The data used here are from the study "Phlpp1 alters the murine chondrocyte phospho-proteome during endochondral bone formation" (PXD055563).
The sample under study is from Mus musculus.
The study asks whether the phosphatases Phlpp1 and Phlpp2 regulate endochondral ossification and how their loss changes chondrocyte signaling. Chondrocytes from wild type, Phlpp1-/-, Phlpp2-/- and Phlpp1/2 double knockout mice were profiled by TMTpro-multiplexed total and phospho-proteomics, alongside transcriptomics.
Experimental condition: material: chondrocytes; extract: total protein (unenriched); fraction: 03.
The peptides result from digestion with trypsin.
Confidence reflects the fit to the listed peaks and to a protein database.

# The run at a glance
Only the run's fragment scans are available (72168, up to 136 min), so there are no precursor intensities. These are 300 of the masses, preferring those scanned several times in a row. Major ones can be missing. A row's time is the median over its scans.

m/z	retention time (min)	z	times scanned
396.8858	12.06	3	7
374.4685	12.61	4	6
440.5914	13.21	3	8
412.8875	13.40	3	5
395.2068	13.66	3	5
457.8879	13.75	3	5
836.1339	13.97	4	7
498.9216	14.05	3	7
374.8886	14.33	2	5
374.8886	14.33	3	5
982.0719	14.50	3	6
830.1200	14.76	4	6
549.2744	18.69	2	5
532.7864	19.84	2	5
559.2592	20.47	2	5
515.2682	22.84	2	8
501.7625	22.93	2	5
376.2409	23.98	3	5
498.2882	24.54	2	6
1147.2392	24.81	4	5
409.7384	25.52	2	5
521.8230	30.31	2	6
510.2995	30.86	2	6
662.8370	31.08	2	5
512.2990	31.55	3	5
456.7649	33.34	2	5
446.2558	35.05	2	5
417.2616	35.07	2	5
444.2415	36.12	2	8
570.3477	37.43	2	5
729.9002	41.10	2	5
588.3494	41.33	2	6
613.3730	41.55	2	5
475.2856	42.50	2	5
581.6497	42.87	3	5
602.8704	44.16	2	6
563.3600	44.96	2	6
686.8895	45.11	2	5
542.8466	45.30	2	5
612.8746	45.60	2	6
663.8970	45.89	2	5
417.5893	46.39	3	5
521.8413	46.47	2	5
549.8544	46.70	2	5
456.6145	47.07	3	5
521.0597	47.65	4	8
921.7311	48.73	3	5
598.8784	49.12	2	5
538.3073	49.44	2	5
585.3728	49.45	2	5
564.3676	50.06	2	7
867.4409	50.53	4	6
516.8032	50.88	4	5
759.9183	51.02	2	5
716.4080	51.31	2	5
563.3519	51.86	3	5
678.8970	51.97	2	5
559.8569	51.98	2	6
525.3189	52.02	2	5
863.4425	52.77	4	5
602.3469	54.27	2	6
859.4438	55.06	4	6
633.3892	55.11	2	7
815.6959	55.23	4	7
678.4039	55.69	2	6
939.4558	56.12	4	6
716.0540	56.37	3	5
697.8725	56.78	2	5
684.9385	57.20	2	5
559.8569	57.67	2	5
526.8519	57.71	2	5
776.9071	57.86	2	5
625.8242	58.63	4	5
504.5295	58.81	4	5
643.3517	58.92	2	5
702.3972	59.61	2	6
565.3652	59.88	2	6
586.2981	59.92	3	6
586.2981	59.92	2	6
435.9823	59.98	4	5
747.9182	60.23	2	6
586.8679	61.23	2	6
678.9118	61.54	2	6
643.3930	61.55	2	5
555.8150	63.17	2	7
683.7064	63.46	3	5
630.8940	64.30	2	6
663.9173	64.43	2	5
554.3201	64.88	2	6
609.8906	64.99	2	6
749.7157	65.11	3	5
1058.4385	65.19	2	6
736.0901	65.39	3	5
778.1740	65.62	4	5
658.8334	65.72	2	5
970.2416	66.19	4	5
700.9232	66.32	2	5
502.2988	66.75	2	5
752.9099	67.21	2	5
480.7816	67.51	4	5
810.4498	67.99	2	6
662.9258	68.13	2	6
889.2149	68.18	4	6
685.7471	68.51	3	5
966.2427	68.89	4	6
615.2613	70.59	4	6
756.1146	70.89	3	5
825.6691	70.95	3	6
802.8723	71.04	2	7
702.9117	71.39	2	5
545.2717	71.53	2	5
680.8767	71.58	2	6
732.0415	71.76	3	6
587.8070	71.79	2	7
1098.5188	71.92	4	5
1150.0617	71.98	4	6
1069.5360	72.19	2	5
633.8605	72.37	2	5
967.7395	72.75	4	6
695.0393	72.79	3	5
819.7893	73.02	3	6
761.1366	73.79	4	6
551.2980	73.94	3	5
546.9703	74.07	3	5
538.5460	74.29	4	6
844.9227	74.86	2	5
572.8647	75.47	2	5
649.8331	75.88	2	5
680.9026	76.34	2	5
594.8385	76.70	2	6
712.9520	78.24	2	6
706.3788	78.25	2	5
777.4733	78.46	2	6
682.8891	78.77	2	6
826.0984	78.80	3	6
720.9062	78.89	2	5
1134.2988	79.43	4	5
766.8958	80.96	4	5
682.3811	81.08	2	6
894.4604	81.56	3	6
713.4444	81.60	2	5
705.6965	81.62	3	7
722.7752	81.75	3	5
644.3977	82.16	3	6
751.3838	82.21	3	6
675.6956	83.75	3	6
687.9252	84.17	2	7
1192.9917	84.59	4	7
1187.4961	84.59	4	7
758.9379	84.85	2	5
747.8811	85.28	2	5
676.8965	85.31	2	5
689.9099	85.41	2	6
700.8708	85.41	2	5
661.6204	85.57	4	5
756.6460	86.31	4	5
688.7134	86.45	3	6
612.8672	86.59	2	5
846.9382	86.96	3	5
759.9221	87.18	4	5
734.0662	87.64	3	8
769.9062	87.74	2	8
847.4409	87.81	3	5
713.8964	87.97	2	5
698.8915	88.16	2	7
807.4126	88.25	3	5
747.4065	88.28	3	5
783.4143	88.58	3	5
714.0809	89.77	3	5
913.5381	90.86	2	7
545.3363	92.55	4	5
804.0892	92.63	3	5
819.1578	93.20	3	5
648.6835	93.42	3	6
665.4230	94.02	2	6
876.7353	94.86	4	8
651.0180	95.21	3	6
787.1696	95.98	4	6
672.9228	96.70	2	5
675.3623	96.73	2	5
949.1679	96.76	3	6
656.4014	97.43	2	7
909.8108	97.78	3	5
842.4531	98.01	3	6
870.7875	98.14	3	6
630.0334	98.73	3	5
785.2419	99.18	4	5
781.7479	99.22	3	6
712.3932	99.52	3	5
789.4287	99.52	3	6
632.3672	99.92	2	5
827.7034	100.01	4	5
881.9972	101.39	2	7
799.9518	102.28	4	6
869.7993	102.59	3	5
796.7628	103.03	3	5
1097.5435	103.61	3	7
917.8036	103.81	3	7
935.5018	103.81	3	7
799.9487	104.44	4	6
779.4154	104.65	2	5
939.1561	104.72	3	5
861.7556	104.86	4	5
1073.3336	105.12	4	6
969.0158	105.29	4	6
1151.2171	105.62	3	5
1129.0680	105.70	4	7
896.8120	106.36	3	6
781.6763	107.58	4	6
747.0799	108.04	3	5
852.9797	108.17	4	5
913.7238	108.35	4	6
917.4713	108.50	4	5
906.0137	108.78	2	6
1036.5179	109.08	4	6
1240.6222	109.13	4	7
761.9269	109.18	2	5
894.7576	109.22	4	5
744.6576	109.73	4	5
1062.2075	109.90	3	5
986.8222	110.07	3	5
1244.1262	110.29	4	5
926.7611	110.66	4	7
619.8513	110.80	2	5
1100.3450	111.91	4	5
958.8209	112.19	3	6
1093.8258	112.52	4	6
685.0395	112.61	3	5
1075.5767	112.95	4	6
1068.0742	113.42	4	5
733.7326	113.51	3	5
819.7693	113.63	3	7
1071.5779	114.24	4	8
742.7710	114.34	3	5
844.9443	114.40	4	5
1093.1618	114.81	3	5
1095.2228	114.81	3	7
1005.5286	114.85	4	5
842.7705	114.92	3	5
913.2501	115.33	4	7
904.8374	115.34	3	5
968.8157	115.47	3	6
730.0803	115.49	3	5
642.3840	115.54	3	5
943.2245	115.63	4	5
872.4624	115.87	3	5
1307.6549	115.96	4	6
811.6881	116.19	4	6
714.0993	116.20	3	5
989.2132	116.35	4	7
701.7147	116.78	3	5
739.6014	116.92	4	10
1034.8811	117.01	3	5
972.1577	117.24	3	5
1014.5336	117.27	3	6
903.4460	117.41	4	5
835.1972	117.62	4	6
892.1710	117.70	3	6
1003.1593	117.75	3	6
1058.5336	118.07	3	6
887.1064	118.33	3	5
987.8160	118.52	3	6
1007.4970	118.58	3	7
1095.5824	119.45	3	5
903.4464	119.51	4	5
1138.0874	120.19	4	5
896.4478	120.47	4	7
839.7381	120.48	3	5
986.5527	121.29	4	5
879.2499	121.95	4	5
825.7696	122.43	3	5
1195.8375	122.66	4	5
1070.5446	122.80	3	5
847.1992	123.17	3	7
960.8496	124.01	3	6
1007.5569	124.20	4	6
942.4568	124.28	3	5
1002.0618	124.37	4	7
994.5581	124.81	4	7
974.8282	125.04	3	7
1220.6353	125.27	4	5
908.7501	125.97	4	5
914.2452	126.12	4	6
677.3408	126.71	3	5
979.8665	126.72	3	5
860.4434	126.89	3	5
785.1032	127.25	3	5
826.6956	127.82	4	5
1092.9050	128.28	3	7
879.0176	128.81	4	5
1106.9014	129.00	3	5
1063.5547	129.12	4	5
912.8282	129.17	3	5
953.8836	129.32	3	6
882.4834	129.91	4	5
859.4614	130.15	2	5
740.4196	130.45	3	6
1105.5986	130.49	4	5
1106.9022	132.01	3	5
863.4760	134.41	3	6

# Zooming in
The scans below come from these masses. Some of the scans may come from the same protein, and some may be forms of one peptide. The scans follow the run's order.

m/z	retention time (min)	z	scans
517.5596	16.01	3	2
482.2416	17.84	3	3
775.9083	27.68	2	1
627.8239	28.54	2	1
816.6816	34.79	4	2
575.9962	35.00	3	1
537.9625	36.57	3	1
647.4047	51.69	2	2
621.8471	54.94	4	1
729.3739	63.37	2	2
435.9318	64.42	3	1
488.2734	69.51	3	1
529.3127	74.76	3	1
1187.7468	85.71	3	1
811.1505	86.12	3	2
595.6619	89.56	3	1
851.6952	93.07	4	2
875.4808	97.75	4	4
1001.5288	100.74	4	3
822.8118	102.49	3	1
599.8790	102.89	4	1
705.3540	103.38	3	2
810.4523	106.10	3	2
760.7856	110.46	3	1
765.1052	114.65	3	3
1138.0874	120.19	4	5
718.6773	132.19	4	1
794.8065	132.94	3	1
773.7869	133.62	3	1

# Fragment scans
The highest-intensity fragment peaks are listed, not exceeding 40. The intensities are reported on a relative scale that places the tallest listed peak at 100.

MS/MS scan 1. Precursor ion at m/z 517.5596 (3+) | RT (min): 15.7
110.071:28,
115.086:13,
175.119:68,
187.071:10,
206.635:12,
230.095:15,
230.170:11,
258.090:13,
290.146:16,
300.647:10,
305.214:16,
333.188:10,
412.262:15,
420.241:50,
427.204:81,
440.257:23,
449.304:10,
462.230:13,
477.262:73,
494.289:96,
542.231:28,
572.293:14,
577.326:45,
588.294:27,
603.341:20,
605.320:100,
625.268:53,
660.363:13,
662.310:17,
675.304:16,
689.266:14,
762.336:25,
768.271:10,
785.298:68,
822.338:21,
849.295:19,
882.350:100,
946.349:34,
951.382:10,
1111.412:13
Identified fragments:
110.07	imm. H
175.12	y1
230.10	int. PC(cam)-CO
258.09	int. PC(cam)
290.15	y2
305.21	cleaved tag
420.24	b1
427.20	y3
477.26	b2
542.23	y4
577.33	a3
588.29	b3-NH3
605.32	b3
625.27	y5-CH4SO
689.27	y5
785.30	y6-CH4SO
849.30	y6
882.35	y7-CH4SO
946.35	y7
Proposed sequence: (tmtpro)-DGQPC(cam)M(ox)DHDR, probability 0.99

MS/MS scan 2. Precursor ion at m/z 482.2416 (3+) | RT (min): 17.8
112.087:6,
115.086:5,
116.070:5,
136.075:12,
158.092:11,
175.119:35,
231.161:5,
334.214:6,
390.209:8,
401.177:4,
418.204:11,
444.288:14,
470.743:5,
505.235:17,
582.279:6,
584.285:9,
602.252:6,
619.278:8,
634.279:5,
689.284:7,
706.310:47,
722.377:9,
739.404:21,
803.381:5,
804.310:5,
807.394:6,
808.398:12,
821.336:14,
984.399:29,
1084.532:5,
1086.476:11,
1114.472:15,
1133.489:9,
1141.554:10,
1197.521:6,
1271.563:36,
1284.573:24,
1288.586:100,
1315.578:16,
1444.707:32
Identified fragments:
112.09	imm. R-NH3
136.08	imm. Y
158.09	y1-NH3
175.12	y1
231.16	b1²⁺
401.18	y4-NH3
418.20	y4
470.74	b5²⁺
505.24	y5
602.25	y6-NH3
619.28	y6
689.28	y7-NH3
706.31	y7
722.38	b3-NH3
739.40	b3
804.31	y8-NH3
821.34	y8
984.40	y9
1084.53	b7
1141.55	b8
1444.71	precursor
Proposed sequence: (tmtpro)-RYDSNSGGER, probability 0.99

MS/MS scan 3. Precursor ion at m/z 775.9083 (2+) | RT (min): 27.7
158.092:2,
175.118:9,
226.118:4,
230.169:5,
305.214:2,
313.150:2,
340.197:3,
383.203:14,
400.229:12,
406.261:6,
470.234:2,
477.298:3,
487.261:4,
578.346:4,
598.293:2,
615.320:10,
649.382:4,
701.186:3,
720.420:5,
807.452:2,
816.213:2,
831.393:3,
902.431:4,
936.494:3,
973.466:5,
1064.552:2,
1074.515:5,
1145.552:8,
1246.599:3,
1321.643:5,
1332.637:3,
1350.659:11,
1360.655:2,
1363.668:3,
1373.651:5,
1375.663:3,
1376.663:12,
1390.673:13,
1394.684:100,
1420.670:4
Identified fragments:
158.09	y1-NH3
175.12	y1
226.12	int. PGA
305.21	cleaved tag
313.15	int. QSP
383.20	y4-NH3
400.23	y4
406.26	b1
470.23	y5-NH3
477.30	b2
487.26	y5
578.35	b3
598.29	y6-NH3
615.32	y6
649.38	b4
720.42	b5
807.45	b6
831.39	y8
902.43	y9
936.49	b7
973.47	y10
1064.55	b8
1074.52	y11
1145.55	y12
Proposed sequence: (tmtpro)-TATAASEQSPGAR, probability 0.99

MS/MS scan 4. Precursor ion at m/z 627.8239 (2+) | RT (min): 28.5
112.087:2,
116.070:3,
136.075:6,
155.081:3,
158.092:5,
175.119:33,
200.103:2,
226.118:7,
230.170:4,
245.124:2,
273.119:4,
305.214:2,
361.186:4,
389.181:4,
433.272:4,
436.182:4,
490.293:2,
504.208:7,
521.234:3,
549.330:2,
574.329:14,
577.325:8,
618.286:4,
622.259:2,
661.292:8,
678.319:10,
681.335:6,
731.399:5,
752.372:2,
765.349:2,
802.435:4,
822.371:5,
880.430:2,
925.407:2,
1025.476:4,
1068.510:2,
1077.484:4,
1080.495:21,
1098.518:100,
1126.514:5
Identified fragments:
112.09	imm. R-NH3
136.08	imm. Y
158.09	y1-NH3
175.12	y1
226.12	int. PGA
273.12	y2-NH3
305.21	cleaved tag
389.18	int. PGAY
433.27	b1
436.18	y3-NH3
490.29	b2
504.21	int. PGAYD
549.33	a3
577.33	b3
661.29	y6-NH3
678.32	y6
731.40	b5
765.35	y7
802.44	b6
822.37	y8
Proposed sequence: (tmtpro)-QGSPGAYDR, probability 0.99

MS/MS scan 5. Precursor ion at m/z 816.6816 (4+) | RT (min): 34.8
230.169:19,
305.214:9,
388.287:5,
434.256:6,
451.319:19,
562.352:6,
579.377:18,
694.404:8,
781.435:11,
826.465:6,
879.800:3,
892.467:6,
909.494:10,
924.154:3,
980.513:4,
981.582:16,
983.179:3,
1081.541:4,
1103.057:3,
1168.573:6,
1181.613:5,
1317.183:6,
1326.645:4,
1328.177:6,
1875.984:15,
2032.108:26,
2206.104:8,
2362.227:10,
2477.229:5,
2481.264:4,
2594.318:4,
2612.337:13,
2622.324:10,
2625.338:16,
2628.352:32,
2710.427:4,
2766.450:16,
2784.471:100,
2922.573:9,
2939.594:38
Identified fragments: no assignments
Proposed sequence: no confident match

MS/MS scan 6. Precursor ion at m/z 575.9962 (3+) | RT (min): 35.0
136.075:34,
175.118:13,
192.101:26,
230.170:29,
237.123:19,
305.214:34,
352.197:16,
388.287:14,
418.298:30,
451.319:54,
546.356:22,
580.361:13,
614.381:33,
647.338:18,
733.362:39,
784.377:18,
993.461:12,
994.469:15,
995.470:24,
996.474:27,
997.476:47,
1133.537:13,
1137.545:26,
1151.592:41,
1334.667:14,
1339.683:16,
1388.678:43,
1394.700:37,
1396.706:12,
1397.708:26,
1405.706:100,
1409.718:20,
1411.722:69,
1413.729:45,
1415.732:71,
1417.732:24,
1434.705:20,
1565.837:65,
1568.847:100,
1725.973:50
Identified fragments:
305.21	cleaved tag
418.30	b1
451.32	y1
546.36	b2
580.36	y2
1725.97	precursor
Proposed sequence: (tmtpro)-IQSQNDREK(tmtpro), probability 0.90

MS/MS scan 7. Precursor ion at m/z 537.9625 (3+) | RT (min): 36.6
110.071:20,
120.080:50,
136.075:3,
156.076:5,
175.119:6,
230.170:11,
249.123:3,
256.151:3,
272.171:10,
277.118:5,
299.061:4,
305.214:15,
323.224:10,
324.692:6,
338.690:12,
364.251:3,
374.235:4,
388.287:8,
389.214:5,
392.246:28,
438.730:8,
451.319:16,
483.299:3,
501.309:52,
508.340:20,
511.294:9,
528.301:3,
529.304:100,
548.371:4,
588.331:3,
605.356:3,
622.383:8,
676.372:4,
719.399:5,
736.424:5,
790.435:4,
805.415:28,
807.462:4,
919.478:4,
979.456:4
Identified fragments:
110.07	imm. H
120.08	imm. F
249.12	int. FE-CO
256.15	b2-H2O²⁺
277.12	int. FE
305.21	cleaved tag
338.69	b3²⁺
364.25	a1
392.25	b1
438.73	b5²⁺
451.32	y1
501.31	a2
508.34	y2
511.29	b2-H2O
529.30	b2
605.36	y3-NH3
622.38	y3
676.37	b3
719.40	y4-NH3
736.42	y4
790.44	y5-NH3
805.42	b4
807.46	y5
919.48	y6-NH3
Proposed sequence: (tmtpro)-SHFEANNGK(tmtpro), probability 0.99

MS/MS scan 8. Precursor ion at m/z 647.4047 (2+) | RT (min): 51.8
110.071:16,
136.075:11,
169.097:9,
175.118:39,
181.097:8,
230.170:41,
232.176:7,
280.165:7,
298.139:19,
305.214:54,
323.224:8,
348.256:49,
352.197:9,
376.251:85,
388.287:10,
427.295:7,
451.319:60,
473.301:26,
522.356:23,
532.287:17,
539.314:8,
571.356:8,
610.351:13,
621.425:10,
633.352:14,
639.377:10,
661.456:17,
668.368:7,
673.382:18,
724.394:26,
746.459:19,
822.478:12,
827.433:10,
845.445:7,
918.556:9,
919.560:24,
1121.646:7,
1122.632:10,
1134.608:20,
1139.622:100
Identified fragments:
298.14	int. PAE
305.21	cleaved tag
348.26	a1
376.25	b1
451.32	y1
473.30	b2
522.36	y2
621.43	y3
673.38	b4
918.56	y6
Proposed sequence: (tmtpro)-APAEVAK(tmtpro), probability 0.60; alternatively something else, probability 0.40

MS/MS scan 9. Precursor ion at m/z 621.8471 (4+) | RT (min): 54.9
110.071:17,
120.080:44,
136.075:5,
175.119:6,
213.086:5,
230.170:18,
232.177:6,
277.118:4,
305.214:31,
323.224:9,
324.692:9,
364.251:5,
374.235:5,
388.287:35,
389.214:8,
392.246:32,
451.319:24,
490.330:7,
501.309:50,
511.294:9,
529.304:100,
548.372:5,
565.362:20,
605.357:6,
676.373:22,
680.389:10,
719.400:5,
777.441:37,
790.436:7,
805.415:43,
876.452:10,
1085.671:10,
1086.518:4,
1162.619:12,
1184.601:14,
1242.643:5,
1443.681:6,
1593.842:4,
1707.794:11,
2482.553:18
Against scan 7, the neutral mass is about 872.49 Da heavier. Recurring here: that scan's b1, b2, b3, b4 and y1.
Identified fragments:
110.07	imm. H
120.08	imm. F
213.09	int. PD
277.12	int. FE
305.21	cleaved tag
364.25	a1
392.25	b1
451.32	y1
490.33	int. GK(tmtpro)
501.31	a2
511.29	b2-H2O
529.30	b2
565.36	y2
605.36	int. N(deam)GK(tmtpro)
676.37	b3
680.39	y3
719.40	int. NN(deam)GK(tmtpro)
777.44	y4
805.42	b4
876.45	b5
Proposed sequence: (tmtpro)-SHFEANN(deam)GK(tmtpro)LPDNK(tmtpro), probability 0.85; alternatively (tmtpro)-SHFEAN(deam)NGK(tmtpro)LPDNK(tmtpro), probability 0.10
These differ only in where the modification sits.

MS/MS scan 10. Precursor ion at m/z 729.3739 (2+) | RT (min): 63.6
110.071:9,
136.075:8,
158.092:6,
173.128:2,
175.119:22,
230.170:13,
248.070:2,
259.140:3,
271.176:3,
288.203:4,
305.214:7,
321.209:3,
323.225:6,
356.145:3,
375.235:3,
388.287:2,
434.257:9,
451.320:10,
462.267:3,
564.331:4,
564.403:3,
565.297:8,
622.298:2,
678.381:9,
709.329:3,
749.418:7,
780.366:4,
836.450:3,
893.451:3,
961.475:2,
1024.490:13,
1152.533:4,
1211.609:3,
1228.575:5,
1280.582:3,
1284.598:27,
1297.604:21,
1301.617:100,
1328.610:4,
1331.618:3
Identified fragments:
158.09	y1-NH3
175.12	y1
271.18	y2-NH3
288.20	y2
305.21	cleaved tag
375.24	y3
434.26	b1
462.27	y4
565.30	b2
622.30	y5
678.38	b3
709.33	y6
749.42	b4
780.37	y7
836.45	b5
893.45	y8
1024.49	y9
1152.53	b8-H2O
Proposed sequence: (tmtpro)-EMLASC(cam)SSLR, probability 0.99

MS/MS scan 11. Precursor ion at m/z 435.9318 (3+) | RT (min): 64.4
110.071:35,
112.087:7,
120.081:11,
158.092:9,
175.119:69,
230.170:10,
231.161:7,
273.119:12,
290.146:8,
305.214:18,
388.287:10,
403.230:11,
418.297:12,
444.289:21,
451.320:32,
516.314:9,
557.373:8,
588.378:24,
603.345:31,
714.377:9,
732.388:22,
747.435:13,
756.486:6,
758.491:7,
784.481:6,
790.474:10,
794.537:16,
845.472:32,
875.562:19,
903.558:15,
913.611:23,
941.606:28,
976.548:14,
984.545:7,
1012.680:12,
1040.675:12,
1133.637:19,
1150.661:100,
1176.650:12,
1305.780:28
Identified fragments:
112.09	imm. R-NH3
158.09	y1-NH3
175.12	y1
231.16	b1²⁺
273.12	y2-NH3
290.15	y2
305.21	cleaved tag
403.23	y3
516.31	y4
557.37	b2-NH3
603.35	y5
714.38	y6-H2O
732.39	y6
790.47	b4
845.47	y7
875.56	a5
903.56	b5
1305.78	precursor
Proposed sequence: (tmtpro)-RIESLIDR, probability 0.99

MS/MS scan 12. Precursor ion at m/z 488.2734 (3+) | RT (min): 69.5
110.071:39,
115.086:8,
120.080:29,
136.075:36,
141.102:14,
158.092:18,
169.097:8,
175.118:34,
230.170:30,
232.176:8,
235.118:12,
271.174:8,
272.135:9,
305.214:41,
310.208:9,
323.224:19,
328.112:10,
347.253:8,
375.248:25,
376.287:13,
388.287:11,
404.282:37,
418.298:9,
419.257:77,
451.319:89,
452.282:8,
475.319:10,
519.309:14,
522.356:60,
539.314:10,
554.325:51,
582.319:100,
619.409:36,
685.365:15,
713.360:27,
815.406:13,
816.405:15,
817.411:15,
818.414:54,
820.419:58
Identified fragments:
136.08	imm. Y
141.10	int. PA-CO
169.10	int. PA
305.21	cleaved tag
310.21	y3²⁺
419.26	b1
451.32	y1
522.36	y2
554.33	a2
582.32	b2
619.41	y3
685.37	a3
713.36	b3
Proposed sequence: (tmtpro)-NYMMPAK(tmtpro), probability 0.99

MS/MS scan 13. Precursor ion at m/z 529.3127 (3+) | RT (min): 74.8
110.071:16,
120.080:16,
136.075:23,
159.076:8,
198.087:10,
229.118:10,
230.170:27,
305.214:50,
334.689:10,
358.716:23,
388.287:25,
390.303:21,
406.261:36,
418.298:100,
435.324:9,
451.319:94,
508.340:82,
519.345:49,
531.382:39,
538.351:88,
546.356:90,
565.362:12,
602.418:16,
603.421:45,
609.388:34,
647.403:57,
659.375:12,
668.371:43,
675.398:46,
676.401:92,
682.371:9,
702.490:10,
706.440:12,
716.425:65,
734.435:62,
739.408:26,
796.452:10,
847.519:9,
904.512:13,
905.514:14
Identified fragments:
305.21	cleaved tag
334.69	y3²⁺
406.26	b1
451.32	y1
508.34	y2
519.35	b2
647.40	b3
668.37	y3
706.44	a4
716.43	b4-H2O
734.44	b4
739.41	y4
847.52	b5
Proposed sequence: (tmtpro)-TLQSLAC(cam)GK(tmtpro), probability 0.99

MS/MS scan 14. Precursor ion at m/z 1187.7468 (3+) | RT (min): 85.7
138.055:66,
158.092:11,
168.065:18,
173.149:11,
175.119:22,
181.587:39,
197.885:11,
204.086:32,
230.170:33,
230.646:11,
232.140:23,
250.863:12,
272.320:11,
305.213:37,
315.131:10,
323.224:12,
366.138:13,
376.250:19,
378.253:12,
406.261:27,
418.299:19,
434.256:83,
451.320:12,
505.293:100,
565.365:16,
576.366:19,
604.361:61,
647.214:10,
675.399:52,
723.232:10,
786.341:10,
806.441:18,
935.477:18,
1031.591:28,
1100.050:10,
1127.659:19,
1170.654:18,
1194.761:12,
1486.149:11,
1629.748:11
Identified fragments: no assignments
Proposed sequence: no confident match

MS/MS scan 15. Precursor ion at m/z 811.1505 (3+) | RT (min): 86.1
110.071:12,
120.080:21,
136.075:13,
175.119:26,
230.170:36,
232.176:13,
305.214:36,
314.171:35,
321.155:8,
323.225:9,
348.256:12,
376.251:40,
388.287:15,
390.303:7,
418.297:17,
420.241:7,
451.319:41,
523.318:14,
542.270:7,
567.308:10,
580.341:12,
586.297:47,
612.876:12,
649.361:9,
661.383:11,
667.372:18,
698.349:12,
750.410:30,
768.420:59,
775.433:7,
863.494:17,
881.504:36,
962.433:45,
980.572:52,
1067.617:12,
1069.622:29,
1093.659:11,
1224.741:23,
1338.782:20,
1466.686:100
Identified fragments:
120.08	imm. F
305.21	cleaved tag
348.26	a1
376.25	b1
451.32	y1
523.32	b2
580.34	b3
612.88	y5²⁺
649.36	b4-H2O
661.38	y6-NH3²⁺
667.37	b4
750.41	b5-H2O
768.42	b5
863.49	b6-H2O
881.50	b6
980.57	b7
1093.66	b8
1224.74	y5
1338.78	y6
Proposed sequence: (tmtpro)-AFGSTIVINPEK(tmtpro)DK(tmtpro), probability 0.99

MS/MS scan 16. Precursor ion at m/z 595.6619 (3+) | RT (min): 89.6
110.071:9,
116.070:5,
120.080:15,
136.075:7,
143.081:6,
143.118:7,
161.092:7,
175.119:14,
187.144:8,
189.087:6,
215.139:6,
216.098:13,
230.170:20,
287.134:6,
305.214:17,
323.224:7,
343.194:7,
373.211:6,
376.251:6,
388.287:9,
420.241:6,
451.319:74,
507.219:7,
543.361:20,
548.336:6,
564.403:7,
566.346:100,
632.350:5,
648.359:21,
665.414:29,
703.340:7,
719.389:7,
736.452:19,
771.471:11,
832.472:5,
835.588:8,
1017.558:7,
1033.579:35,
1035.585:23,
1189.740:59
Identified fragments:
120.08	imm. F
161.09	a2
187.14	int. LT-CO
189.09	b2
215.14	int. LT
216.10	int. SQ
287.13	int. SQA
305.21	cleaved tag
451.32	y1
507.22	b5
548.34	y2-H2O
566.35	y2
665.41	y3
703.34	b7-H2O
736.45	y4
Proposed sequence: STGNFLTLSQAVDK(tmtpro), probability 0.90

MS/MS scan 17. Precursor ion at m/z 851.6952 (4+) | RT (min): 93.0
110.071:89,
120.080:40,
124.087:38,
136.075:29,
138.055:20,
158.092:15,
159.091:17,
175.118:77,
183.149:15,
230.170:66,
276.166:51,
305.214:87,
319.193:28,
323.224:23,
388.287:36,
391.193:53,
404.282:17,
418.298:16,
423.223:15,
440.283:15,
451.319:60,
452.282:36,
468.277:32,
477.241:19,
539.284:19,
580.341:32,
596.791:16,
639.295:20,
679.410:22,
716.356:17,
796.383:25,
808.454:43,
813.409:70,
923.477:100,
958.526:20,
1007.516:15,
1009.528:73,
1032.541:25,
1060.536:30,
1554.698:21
Identified fragments:
110.07	imm. H
120.08	imm. F
158.09	y1-NH3
175.12	y1
305.21	cleaved tag
391.19	y3
423.22	int. PPLD
452.28	b1
580.34	b2
639.30	int. PPLDTD
679.41	b3
716.36	y6
796.38	y7-NH3
808.45	b4
813.41	y7
923.48	b5
1009.53	y9
1032.54	a6
1060.54	b6
Proposed sequence: (tmtpro)-FQVEDHC(cam)FADLAPQK(tmtpro)PVPPLDTDR, probability 0.90

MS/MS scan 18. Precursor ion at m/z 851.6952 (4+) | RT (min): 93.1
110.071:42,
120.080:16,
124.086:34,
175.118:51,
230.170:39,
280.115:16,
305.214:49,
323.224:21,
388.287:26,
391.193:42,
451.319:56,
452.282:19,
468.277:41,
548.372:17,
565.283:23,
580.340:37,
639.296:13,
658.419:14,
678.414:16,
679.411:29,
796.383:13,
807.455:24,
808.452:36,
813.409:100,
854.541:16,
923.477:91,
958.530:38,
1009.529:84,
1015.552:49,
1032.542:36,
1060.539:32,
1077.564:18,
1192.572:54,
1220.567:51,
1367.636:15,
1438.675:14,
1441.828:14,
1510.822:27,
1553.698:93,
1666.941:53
The same precursor as scan 17 and at about the same time. The peaks in common include that scan's b3, b4, b5, b6, y1, y3, y7 and y9.
Identified fragments:
110.07	imm. H
120.08	imm. F
175.12	y1
305.21	cleaved tag
391.19	y3
452.28	b1
580.34	b2
639.30	int. PPLDTD
658.42	int. PQK(tmtpro)
679.41	b3
796.38	y7-NH3
808.45	b4
813.41	y7
854.54	int. PQK(tmtpro)PV
923.48	b5
1009.53	y9
1032.54	a6
1060.54	b6
1192.57	a7
1220.57	b7
1367.64	b8
1438.68	b9
1441.83	y10
1553.70	b10
1666.94	y12
Proposed sequence: (tmtpro)-FQVEDHC(cam)FADLAPQK(tmtpro)PVPPLDTDR, probability 0.99

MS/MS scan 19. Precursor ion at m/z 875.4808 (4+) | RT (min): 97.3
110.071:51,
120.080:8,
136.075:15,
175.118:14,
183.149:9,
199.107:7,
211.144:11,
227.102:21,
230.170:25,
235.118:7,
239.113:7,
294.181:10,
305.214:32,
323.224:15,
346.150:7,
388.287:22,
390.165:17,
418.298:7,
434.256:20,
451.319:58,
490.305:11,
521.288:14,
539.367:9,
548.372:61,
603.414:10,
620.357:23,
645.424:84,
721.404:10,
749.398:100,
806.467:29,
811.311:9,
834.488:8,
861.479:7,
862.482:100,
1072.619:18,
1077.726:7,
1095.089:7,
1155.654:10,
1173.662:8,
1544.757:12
Identified fragments:
110.07	imm. H
136.08	imm. Y
183.15	int. LP-CO
199.11	int. PE-CO
211.14	int. LP
227.10	int. PE
235.12	int. HP
239.11	int. TH
305.21	cleaved tag
390.17	int. PEY
434.26	b1
451.32	y1
521.29	b2
539.37	y4²⁺
548.37	y2
603.41	int. GIK(tmtpro)
620.36	b3
645.42	y3
721.40	a4
749.40	b4
811.31	int. PEYYEE
834.49	a5
862.48	b5
1072.62	b7
1077.73	y4
1095.09	y13²⁺
1155.65	b8-H2O
1173.66	b8
Proposed sequence: (tmtpro)-ESVELPLTHPEYYEEMGIK(tmtpro)PPK(tmtpro), probability 0.99

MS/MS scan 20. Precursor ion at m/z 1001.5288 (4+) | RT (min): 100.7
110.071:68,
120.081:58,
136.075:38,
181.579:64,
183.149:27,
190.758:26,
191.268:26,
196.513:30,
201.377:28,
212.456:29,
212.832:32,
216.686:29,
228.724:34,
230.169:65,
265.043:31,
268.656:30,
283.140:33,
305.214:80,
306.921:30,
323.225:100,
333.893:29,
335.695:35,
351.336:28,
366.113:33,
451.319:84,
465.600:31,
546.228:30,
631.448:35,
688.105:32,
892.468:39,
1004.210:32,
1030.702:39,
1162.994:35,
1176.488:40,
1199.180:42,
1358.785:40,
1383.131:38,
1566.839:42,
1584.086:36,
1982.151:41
Identified fragments: no assignments
Proposed sequence: not identified

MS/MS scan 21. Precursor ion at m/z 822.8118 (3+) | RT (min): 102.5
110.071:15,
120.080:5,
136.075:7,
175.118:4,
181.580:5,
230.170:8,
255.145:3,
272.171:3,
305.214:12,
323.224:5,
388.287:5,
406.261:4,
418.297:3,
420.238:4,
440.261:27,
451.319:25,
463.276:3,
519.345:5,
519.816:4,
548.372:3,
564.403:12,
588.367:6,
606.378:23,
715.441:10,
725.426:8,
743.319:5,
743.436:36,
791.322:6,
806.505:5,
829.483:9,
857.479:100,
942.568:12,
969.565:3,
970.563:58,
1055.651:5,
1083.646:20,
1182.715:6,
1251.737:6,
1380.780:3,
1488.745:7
Identified fragments:
110.07	imm. H
136.08	imm. Y
305.21	cleaved tag
406.26	b1
420.24	b5-H2O²⁺
451.32	y1
519.35	b2
564.40	y2
588.37	b3-H2O
606.38	b3
715.44	a4
725.43	b4-H2O
743.44	b4
806.51	y4
829.48	a5
857.48	b5
942.57	a6
969.57	y5
970.56	b6
1055.65	a7
1083.65	b7
1182.72	b8
1251.74	b9-H2O
1380.78	b10-H2O
Proposed sequence: (tmtpro)-TLSHNLLVSEVYNQLK(tmtpro), probability 0.99

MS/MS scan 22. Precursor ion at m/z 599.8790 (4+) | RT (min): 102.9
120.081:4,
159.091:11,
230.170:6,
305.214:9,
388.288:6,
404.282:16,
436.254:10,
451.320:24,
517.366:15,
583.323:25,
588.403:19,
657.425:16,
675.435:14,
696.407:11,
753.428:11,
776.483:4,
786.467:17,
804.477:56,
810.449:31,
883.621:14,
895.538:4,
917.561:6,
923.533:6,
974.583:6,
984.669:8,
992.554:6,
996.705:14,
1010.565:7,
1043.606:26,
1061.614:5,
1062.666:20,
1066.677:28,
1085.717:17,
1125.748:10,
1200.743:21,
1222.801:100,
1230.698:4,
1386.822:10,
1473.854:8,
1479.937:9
Identified fragments:
305.21	cleaved tag
404.28	b1
451.32	y1
517.37	b2
588.40	b3
657.43	b4-H2O
675.44	b4
776.48	a5
786.47	b5-H2O
804.48	b5
883.62	y2
917.56	b6
974.58	b7
996.71	y3
1043.61	b8-H2O
1061.61	b8
1125.75	y4
1222.80	y5
1479.94	y8
Proposed sequence: (tmtpro)-VIASELGSLPELK(tmtpro)K(tmtpro), probability 0.99

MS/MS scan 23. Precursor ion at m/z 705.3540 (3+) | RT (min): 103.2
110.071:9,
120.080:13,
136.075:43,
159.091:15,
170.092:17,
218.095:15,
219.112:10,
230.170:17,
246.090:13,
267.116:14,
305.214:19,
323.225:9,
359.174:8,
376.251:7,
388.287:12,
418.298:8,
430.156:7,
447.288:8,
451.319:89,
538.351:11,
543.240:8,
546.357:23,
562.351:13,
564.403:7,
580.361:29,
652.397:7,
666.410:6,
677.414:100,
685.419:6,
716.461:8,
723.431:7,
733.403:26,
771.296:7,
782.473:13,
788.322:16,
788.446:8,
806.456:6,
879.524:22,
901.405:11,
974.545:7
Identified fragments:
136.08	imm. Y
218.10	a2
246.09	b2
305.21	cleaved tag
359.17	b3
451.32	y1
562.35	y2-H2O
580.36	y2
677.41	y3
771.30	b8-NH3
788.32	b8
788.45	y4-H2O
806.46	y4
901.41	b9
Proposed sequence: NMIDAGDALIYMEPEK(tmtpro), probability 0.99

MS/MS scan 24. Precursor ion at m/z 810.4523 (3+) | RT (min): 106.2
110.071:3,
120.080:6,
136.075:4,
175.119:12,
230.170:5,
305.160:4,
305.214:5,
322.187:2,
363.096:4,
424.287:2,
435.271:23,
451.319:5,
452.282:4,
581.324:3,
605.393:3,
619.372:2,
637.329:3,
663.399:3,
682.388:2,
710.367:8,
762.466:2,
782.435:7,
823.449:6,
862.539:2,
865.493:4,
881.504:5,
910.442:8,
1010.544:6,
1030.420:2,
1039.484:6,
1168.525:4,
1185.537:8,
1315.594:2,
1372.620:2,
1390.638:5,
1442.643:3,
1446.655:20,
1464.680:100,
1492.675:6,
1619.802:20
Identified fragments:
136.08	imm. Y
305.21	cleaved tag
451.32	y1
619.37	b3
663.40	y3-H2O
782.44	b4
865.49	y5
881.50	b5
1010.54	b6
Proposed sequence: (tmtpro)-INSYVEVAVDGLPSETK(tmtpro), probability 0.90
Likely interfering peptide: (tmtpro)-FEELC(cam)SDLFR, 2+, precursor 810.41. Ions: y1 175.12, y2 322.19, y3 435.27, b2 581.32, y5 637.33, b3 710.37, b4 823.45, y7 910.44, y8 1039.48, y9 1168.53, b7 1185.54

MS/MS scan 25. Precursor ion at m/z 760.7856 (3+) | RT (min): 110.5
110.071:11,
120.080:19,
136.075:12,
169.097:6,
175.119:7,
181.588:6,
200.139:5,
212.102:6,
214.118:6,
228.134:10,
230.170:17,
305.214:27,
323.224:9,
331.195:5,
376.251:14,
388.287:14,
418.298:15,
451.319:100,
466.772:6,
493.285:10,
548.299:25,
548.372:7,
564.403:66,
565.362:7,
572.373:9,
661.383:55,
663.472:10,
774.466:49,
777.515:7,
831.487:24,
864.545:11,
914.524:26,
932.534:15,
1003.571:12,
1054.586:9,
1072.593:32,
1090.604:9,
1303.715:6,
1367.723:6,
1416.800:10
Identified fragments:
200.14	int. NL-CO
214.12	int. VN
228.13	int. NL
305.21	cleaved tag
451.32	y1
548.30	b2
564.40	y2
661.38	b3
663.47	y3
774.47	b4
777.52	y4
831.49	b5
864.55	y5
914.52	b6-H2O
932.53	b6
1003.57	b7
1072.59	b8-H2O
1090.60	b8
1303.72	b10
1416.80	b11
Proposed sequence: (tmtpro)-NELLGTASVNLSNVLK(tmtpro), probability 0.99

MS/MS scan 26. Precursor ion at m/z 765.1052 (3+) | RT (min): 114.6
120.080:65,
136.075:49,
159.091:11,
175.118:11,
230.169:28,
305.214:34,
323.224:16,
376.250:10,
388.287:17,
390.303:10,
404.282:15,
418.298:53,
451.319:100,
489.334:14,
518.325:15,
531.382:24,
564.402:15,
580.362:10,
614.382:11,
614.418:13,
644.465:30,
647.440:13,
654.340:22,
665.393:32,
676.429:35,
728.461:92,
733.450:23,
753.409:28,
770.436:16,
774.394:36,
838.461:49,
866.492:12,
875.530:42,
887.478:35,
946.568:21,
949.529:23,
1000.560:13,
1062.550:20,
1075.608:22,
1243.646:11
Identified fragments:
120.08	imm. F
305.21	cleaved tag
390.30	a1
418.30	b1
451.32	y1
614.42	b3
676.43	y3
728.46	b5
733.45	y4
875.53	b6
946.57	b7
1075.61	b8
Proposed sequence: (tmtpro)-LPVGGFAELIGSN(deam)GPQK(tmtpro), probability 0.90

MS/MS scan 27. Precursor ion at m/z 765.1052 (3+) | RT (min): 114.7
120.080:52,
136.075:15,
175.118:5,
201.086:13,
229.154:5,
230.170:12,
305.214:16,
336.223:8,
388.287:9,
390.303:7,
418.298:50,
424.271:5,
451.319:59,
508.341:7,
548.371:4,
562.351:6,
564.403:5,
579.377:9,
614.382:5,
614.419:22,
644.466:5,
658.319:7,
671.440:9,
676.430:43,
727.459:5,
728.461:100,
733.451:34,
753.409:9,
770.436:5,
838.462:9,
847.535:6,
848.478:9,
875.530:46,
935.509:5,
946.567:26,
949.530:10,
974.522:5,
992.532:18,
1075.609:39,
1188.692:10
The same precursor as scan 26 and at about the same time. Shared peaks include scan 26's b3, b5, b6, b7, b8, y1, y3 and y4.
Identified fragments:
120.08	imm. F
201.09	int. AE
305.21	cleaved tag
390.30	a1
418.30	b1
451.32	y1
562.35	y2-NH3
579.38	y2
614.42	b3
671.44	b4
676.43	y3
728.46	b5
733.45	y4
847.54	a6
848.48	y5
875.53	b6
935.51	y6
946.57	b7
974.52	y7-H2O
992.53	y7
1075.61	b8
1188.69	b9
Proposed sequence: (tmtpro)-LPVGGFAELIGSN(deam)GPQK(tmtpro), probability 0.99

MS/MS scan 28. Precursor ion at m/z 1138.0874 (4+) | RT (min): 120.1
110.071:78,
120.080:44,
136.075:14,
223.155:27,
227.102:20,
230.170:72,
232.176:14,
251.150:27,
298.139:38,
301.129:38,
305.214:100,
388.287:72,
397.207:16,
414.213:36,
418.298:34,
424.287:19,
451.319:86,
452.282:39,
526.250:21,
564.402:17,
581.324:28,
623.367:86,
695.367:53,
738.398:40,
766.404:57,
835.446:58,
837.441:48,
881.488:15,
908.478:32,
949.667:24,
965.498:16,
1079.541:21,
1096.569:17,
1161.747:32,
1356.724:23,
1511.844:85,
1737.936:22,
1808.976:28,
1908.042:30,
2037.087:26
Identified fragments:
110.07	imm. H
120.08	imm. F
136.08	imm. Y
223.16	int. HI-CO
227.10	int. PE
251.15	int. HI
298.14	int. PEA
301.13	int. YH
305.21	cleaved tag
397.21	int. PEAV
414.21	int. LYH
424.29	a1
451.32	y1
452.28	b1
526.25	int. PEAVE
581.32	b2
623.37	y3
695.37	b3
766.40	b4
837.44	b5
908.48	b6
965.50	b7
1079.54	b8
1511.84	b9
1737.94	b11
1808.98	b12
1908.04	b13
2037.09	b14
Proposed sequence: (tmtpro)-FENAAAGNK(tmtpro)PEAVEVTFADFDGVLYHISNPNGDK(tmtpro), probability 0.90

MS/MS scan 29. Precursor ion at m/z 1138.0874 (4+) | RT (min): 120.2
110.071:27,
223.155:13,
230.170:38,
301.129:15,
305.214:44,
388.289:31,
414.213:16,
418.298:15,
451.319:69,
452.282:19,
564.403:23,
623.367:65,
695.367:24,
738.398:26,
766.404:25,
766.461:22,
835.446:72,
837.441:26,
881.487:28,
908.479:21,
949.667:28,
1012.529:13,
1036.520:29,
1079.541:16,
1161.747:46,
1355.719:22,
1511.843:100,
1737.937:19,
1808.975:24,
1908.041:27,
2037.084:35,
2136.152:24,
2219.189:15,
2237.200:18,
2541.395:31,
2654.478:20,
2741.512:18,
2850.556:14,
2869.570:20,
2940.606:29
Same precursor as scan 28 and at about the same time. The peaks in common include scan 28's b8, b9, b11, b12, b13, b14, y1 and y3.
Identified fragments:
110.07	imm. H
301.13	int. YH
305.21	cleaved tag
414.21	int. LYH
451.32	y1
452.28	b1
623.37	y3
695.37	b3
766.40	b4
837.44	b5
908.48	b6
1079.54	b8
1511.84	b9
1737.94	b11
1808.98	b12
1908.04	b13
2037.08	b14
2136.15	b15
2219.19	b16-H2O
2237.20	b16
Proposed sequence: (tmtpro)-FENAAAGNK(tmtpro)PEAVEVTFADFDGVLYHISNPNGDK(tmtpro), probability 0.90

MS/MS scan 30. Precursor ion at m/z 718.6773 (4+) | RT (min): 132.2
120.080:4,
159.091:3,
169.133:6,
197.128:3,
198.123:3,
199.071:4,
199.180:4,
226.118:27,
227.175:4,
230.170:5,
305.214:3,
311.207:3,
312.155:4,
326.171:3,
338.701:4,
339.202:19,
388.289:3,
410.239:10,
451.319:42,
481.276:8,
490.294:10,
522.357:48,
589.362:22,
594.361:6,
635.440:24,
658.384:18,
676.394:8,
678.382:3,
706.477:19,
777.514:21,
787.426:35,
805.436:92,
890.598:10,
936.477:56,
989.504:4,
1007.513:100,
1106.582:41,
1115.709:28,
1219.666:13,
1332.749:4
Identified fragments:
169.13	int. PV-CO
197.13	int. PV
198.12	int. PQ-CO
199.18	int. LL-CO
226.12	int. PQ
227.18	int. LL
305.21	cleaved tag
312.16	int. DPV
326.17	int. IDP
339.20	int. PQI
410.24	int. PQIA
451.32	y1
481.28	int. PQIAA
490.29	b2
522.36	y2
589.36	b3
594.36	int. PQIAAL
635.44	y3
658.38	b4-H2O
676.39	b4
706.48	y4
777.51	y5
787.43	b5-H2O
805.44	b5
890.60	y6
936.48	b6
989.50	b7-H2O
1007.51	b7
1106.58	b8
1115.71	y8
1219.67	b9
1332.75	b10
Proposed sequence: (tmtpro)-GQVSEMAVLLIDPVPQIAALAK(tmtpro), probability 0.99

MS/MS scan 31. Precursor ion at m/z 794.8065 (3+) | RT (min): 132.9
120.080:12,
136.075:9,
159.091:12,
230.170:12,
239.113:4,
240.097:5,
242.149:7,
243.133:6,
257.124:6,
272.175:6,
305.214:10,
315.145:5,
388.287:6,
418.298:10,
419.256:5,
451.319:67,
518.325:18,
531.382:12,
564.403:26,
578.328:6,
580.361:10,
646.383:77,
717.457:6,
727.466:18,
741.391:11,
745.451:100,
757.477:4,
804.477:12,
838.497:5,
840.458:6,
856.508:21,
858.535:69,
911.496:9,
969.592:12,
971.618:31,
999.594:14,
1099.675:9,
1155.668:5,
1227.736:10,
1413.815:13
Identified fragments:
136.08	imm. Y
159.09	imm. W
242.15	int. LQ
243.13	int. IE
257.12	int. QQ
305.21	cleaved tag
315.15	int. QW
419.26	b2
451.32	y1
518.33	b3
564.40	y2
646.38	b4
717.46	a5
727.47	y3
745.45	b5
838.50	y4-H2O
856.51	y4
858.54	b6
969.59	y5
971.62	b7
1099.68	b8
1155.67	y6
1227.74	b9
1413.82	b10
Proposed sequence: (tmtpro)-GGVQVLLQQWIEYIK(tmtpro), probability 0.99

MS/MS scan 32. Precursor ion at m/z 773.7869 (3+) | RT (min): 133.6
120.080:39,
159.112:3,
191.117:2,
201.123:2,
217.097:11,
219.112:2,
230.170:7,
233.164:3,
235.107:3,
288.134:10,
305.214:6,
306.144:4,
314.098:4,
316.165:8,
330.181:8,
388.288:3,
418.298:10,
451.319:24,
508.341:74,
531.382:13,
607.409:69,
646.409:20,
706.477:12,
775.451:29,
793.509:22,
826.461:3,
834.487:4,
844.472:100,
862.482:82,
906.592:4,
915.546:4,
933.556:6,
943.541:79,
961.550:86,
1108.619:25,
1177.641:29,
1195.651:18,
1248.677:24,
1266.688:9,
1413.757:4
Identified fragments:
120.08	imm. F
191.12	int. AF-CO
201.12	int. LS
217.10	int. FS-H2O
219.11	int. AF
235.11	int. FS
288.13	int. FSA-H2O
305.21	cleaved tag
306.14	int. FSA
418.30	b1
451.32	y1
508.34	y2
531.38	b2
607.41	y3
646.41	b3
706.48	y4
775.45	b4
793.51	y5
834.49	a5
844.47	b5-H2O
862.48	b5
906.59	y6
933.56	a6
943.54	b6-H2O
961.55	b6
1108.62	b7
1177.64	b8-H2O
1195.65	b8
1248.68	b9-H2O
1266.69	b9
1413.76	b10
Proposed sequence: (tmtpro)-LLDESVFSAFLSVVGK(tmtpro), probability 0.99

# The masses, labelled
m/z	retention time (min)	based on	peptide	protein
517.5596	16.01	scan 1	(tmtpro)-DGQPC(cam)M(ox)DHDR	Lars1
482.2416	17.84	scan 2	(tmtpro)-RYDSNSGGER	Psmc1
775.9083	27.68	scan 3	(tmtpro)-TATAASEQSPGAR	Wwp2
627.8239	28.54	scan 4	(tmtpro)-QGSPGAYDR	Wwp2
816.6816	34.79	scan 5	unassigned	-
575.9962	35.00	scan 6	(tmtpro)-IQSQNDREK(tmtpro)	Lars1
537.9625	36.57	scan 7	(tmtpro)-SHFEANNGK(tmtpro)	Lars1
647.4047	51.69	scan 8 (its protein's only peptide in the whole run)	(tmtpro)-APAEVAK(tmtpro) (uncertain)	Scaf1, if the peptide is right (rests on one peptide)
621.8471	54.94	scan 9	(tmtpro)-SHFEANN(deam)GK(tmtpro)LPDNK(tmtpro) (site uncertain)	Lars1
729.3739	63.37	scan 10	(tmtpro)-EMLASC(cam)SSLR	Lars1
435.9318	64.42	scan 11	(tmtpro)-RIESLIDR	Cul4b (or a close relative)
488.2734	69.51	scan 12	(tmtpro)-NYMMPAK(tmtpro)	Lars1
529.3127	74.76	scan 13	(tmtpro)-TLQSLAC(cam)GK(tmtpro)	Cul4b (or a close relative)
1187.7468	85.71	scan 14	unassigned	-
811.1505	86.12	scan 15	(tmtpro)-AFGSTIVINPEK(tmtpro)DK(tmtpro)	Cul4b
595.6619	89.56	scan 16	STGNFLTLSQAVDK(tmtpro)	Lars1
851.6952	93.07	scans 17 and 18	(tmtpro)-FQVEDHC(cam)FADLAPQK(tmtpro)PVPPLDTDR	Pold2
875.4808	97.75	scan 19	(tmtpro)-ESVELPLTHPEYYEEMGIK(tmtpro)PPK(tmtpro)	Psmc1
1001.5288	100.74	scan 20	unassigned	-
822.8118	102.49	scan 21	(tmtpro)-TLSHNLLVSEVYNQLK(tmtpro)	Cul4b
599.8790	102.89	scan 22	(tmtpro)-VIASELGSLPELK(tmtpro)K(tmtpro)	Lars1
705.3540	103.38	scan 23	NMIDAGDALIYMEPEK(tmtpro)	Lars1
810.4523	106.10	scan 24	(tmtpro)-INSYVEVAVDGLPSETK(tmtpro)	Wwp2
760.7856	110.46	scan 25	(tmtpro)-NELLGTASVNLSNVLK(tmtpro)	Wwp2
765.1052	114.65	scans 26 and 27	(tmtpro)-LPVGGFAELIGSN(deam)GPQK(tmtpro)	Wwp2
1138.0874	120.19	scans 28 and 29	(tmtpro)-FENAAAGNK(tmtpro)PEAVEVTFADFDGVLYHISNPNGDK(tmtpro)	Arpc2
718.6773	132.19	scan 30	(tmtpro)-GQVSEMAVLLIDPVPQIAALAK(tmtpro)	Ncapd2
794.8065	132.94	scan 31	(tmtpro)-GGVQVLLQQWIEYIK(tmtpro)	Cul4b
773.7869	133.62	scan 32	(tmtpro)-LLDESVFSAFLSVVGK(tmtpro)	a variant or close relative of Ncapd2

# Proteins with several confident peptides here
- Scans 1, 6, 7, 9, 10, 12, 16, 22 and 23: 9 peptides of Leucine--tRNA ligase, cytoplasmic (Lars1, Q8BMJ2). These scans cover residues 246-255, 453-461, 499-514, 722-735, 778-787, 917-923 and 959-986 of its 1178 residues.
- Scans 2 and 19: 2 peptides of 26S proteasome regulatory subunit 4 (Psmc1, P62192). These scans cover residues 199-220 and 294-303 of its 440 residues.
- Scans 3, 4, 24, 25, 26 and 27: 5 peptides of NEDD4-like E3 ubiquitin-protein ligase WWP2 (Wwp2, Q9DBH0). These scans cover residues 38-54, 93-108, 203-215, 485-493 and 804-820 of its 870 residues.
- Scans 11, 13, 15, 21 and 31: 5 peptides of Cullin-4B (Cul4b, A2A432). These scans cover residues 542-570, 838-846, 920-935 and 946-953 of its 970 residues. 2 of the peptides could also come from a close relative.
- Scans 30 and 32: 2 peptides of Condensin complex subunit 1 (Ncapd2, Q8K2Z4) or of its close relatives.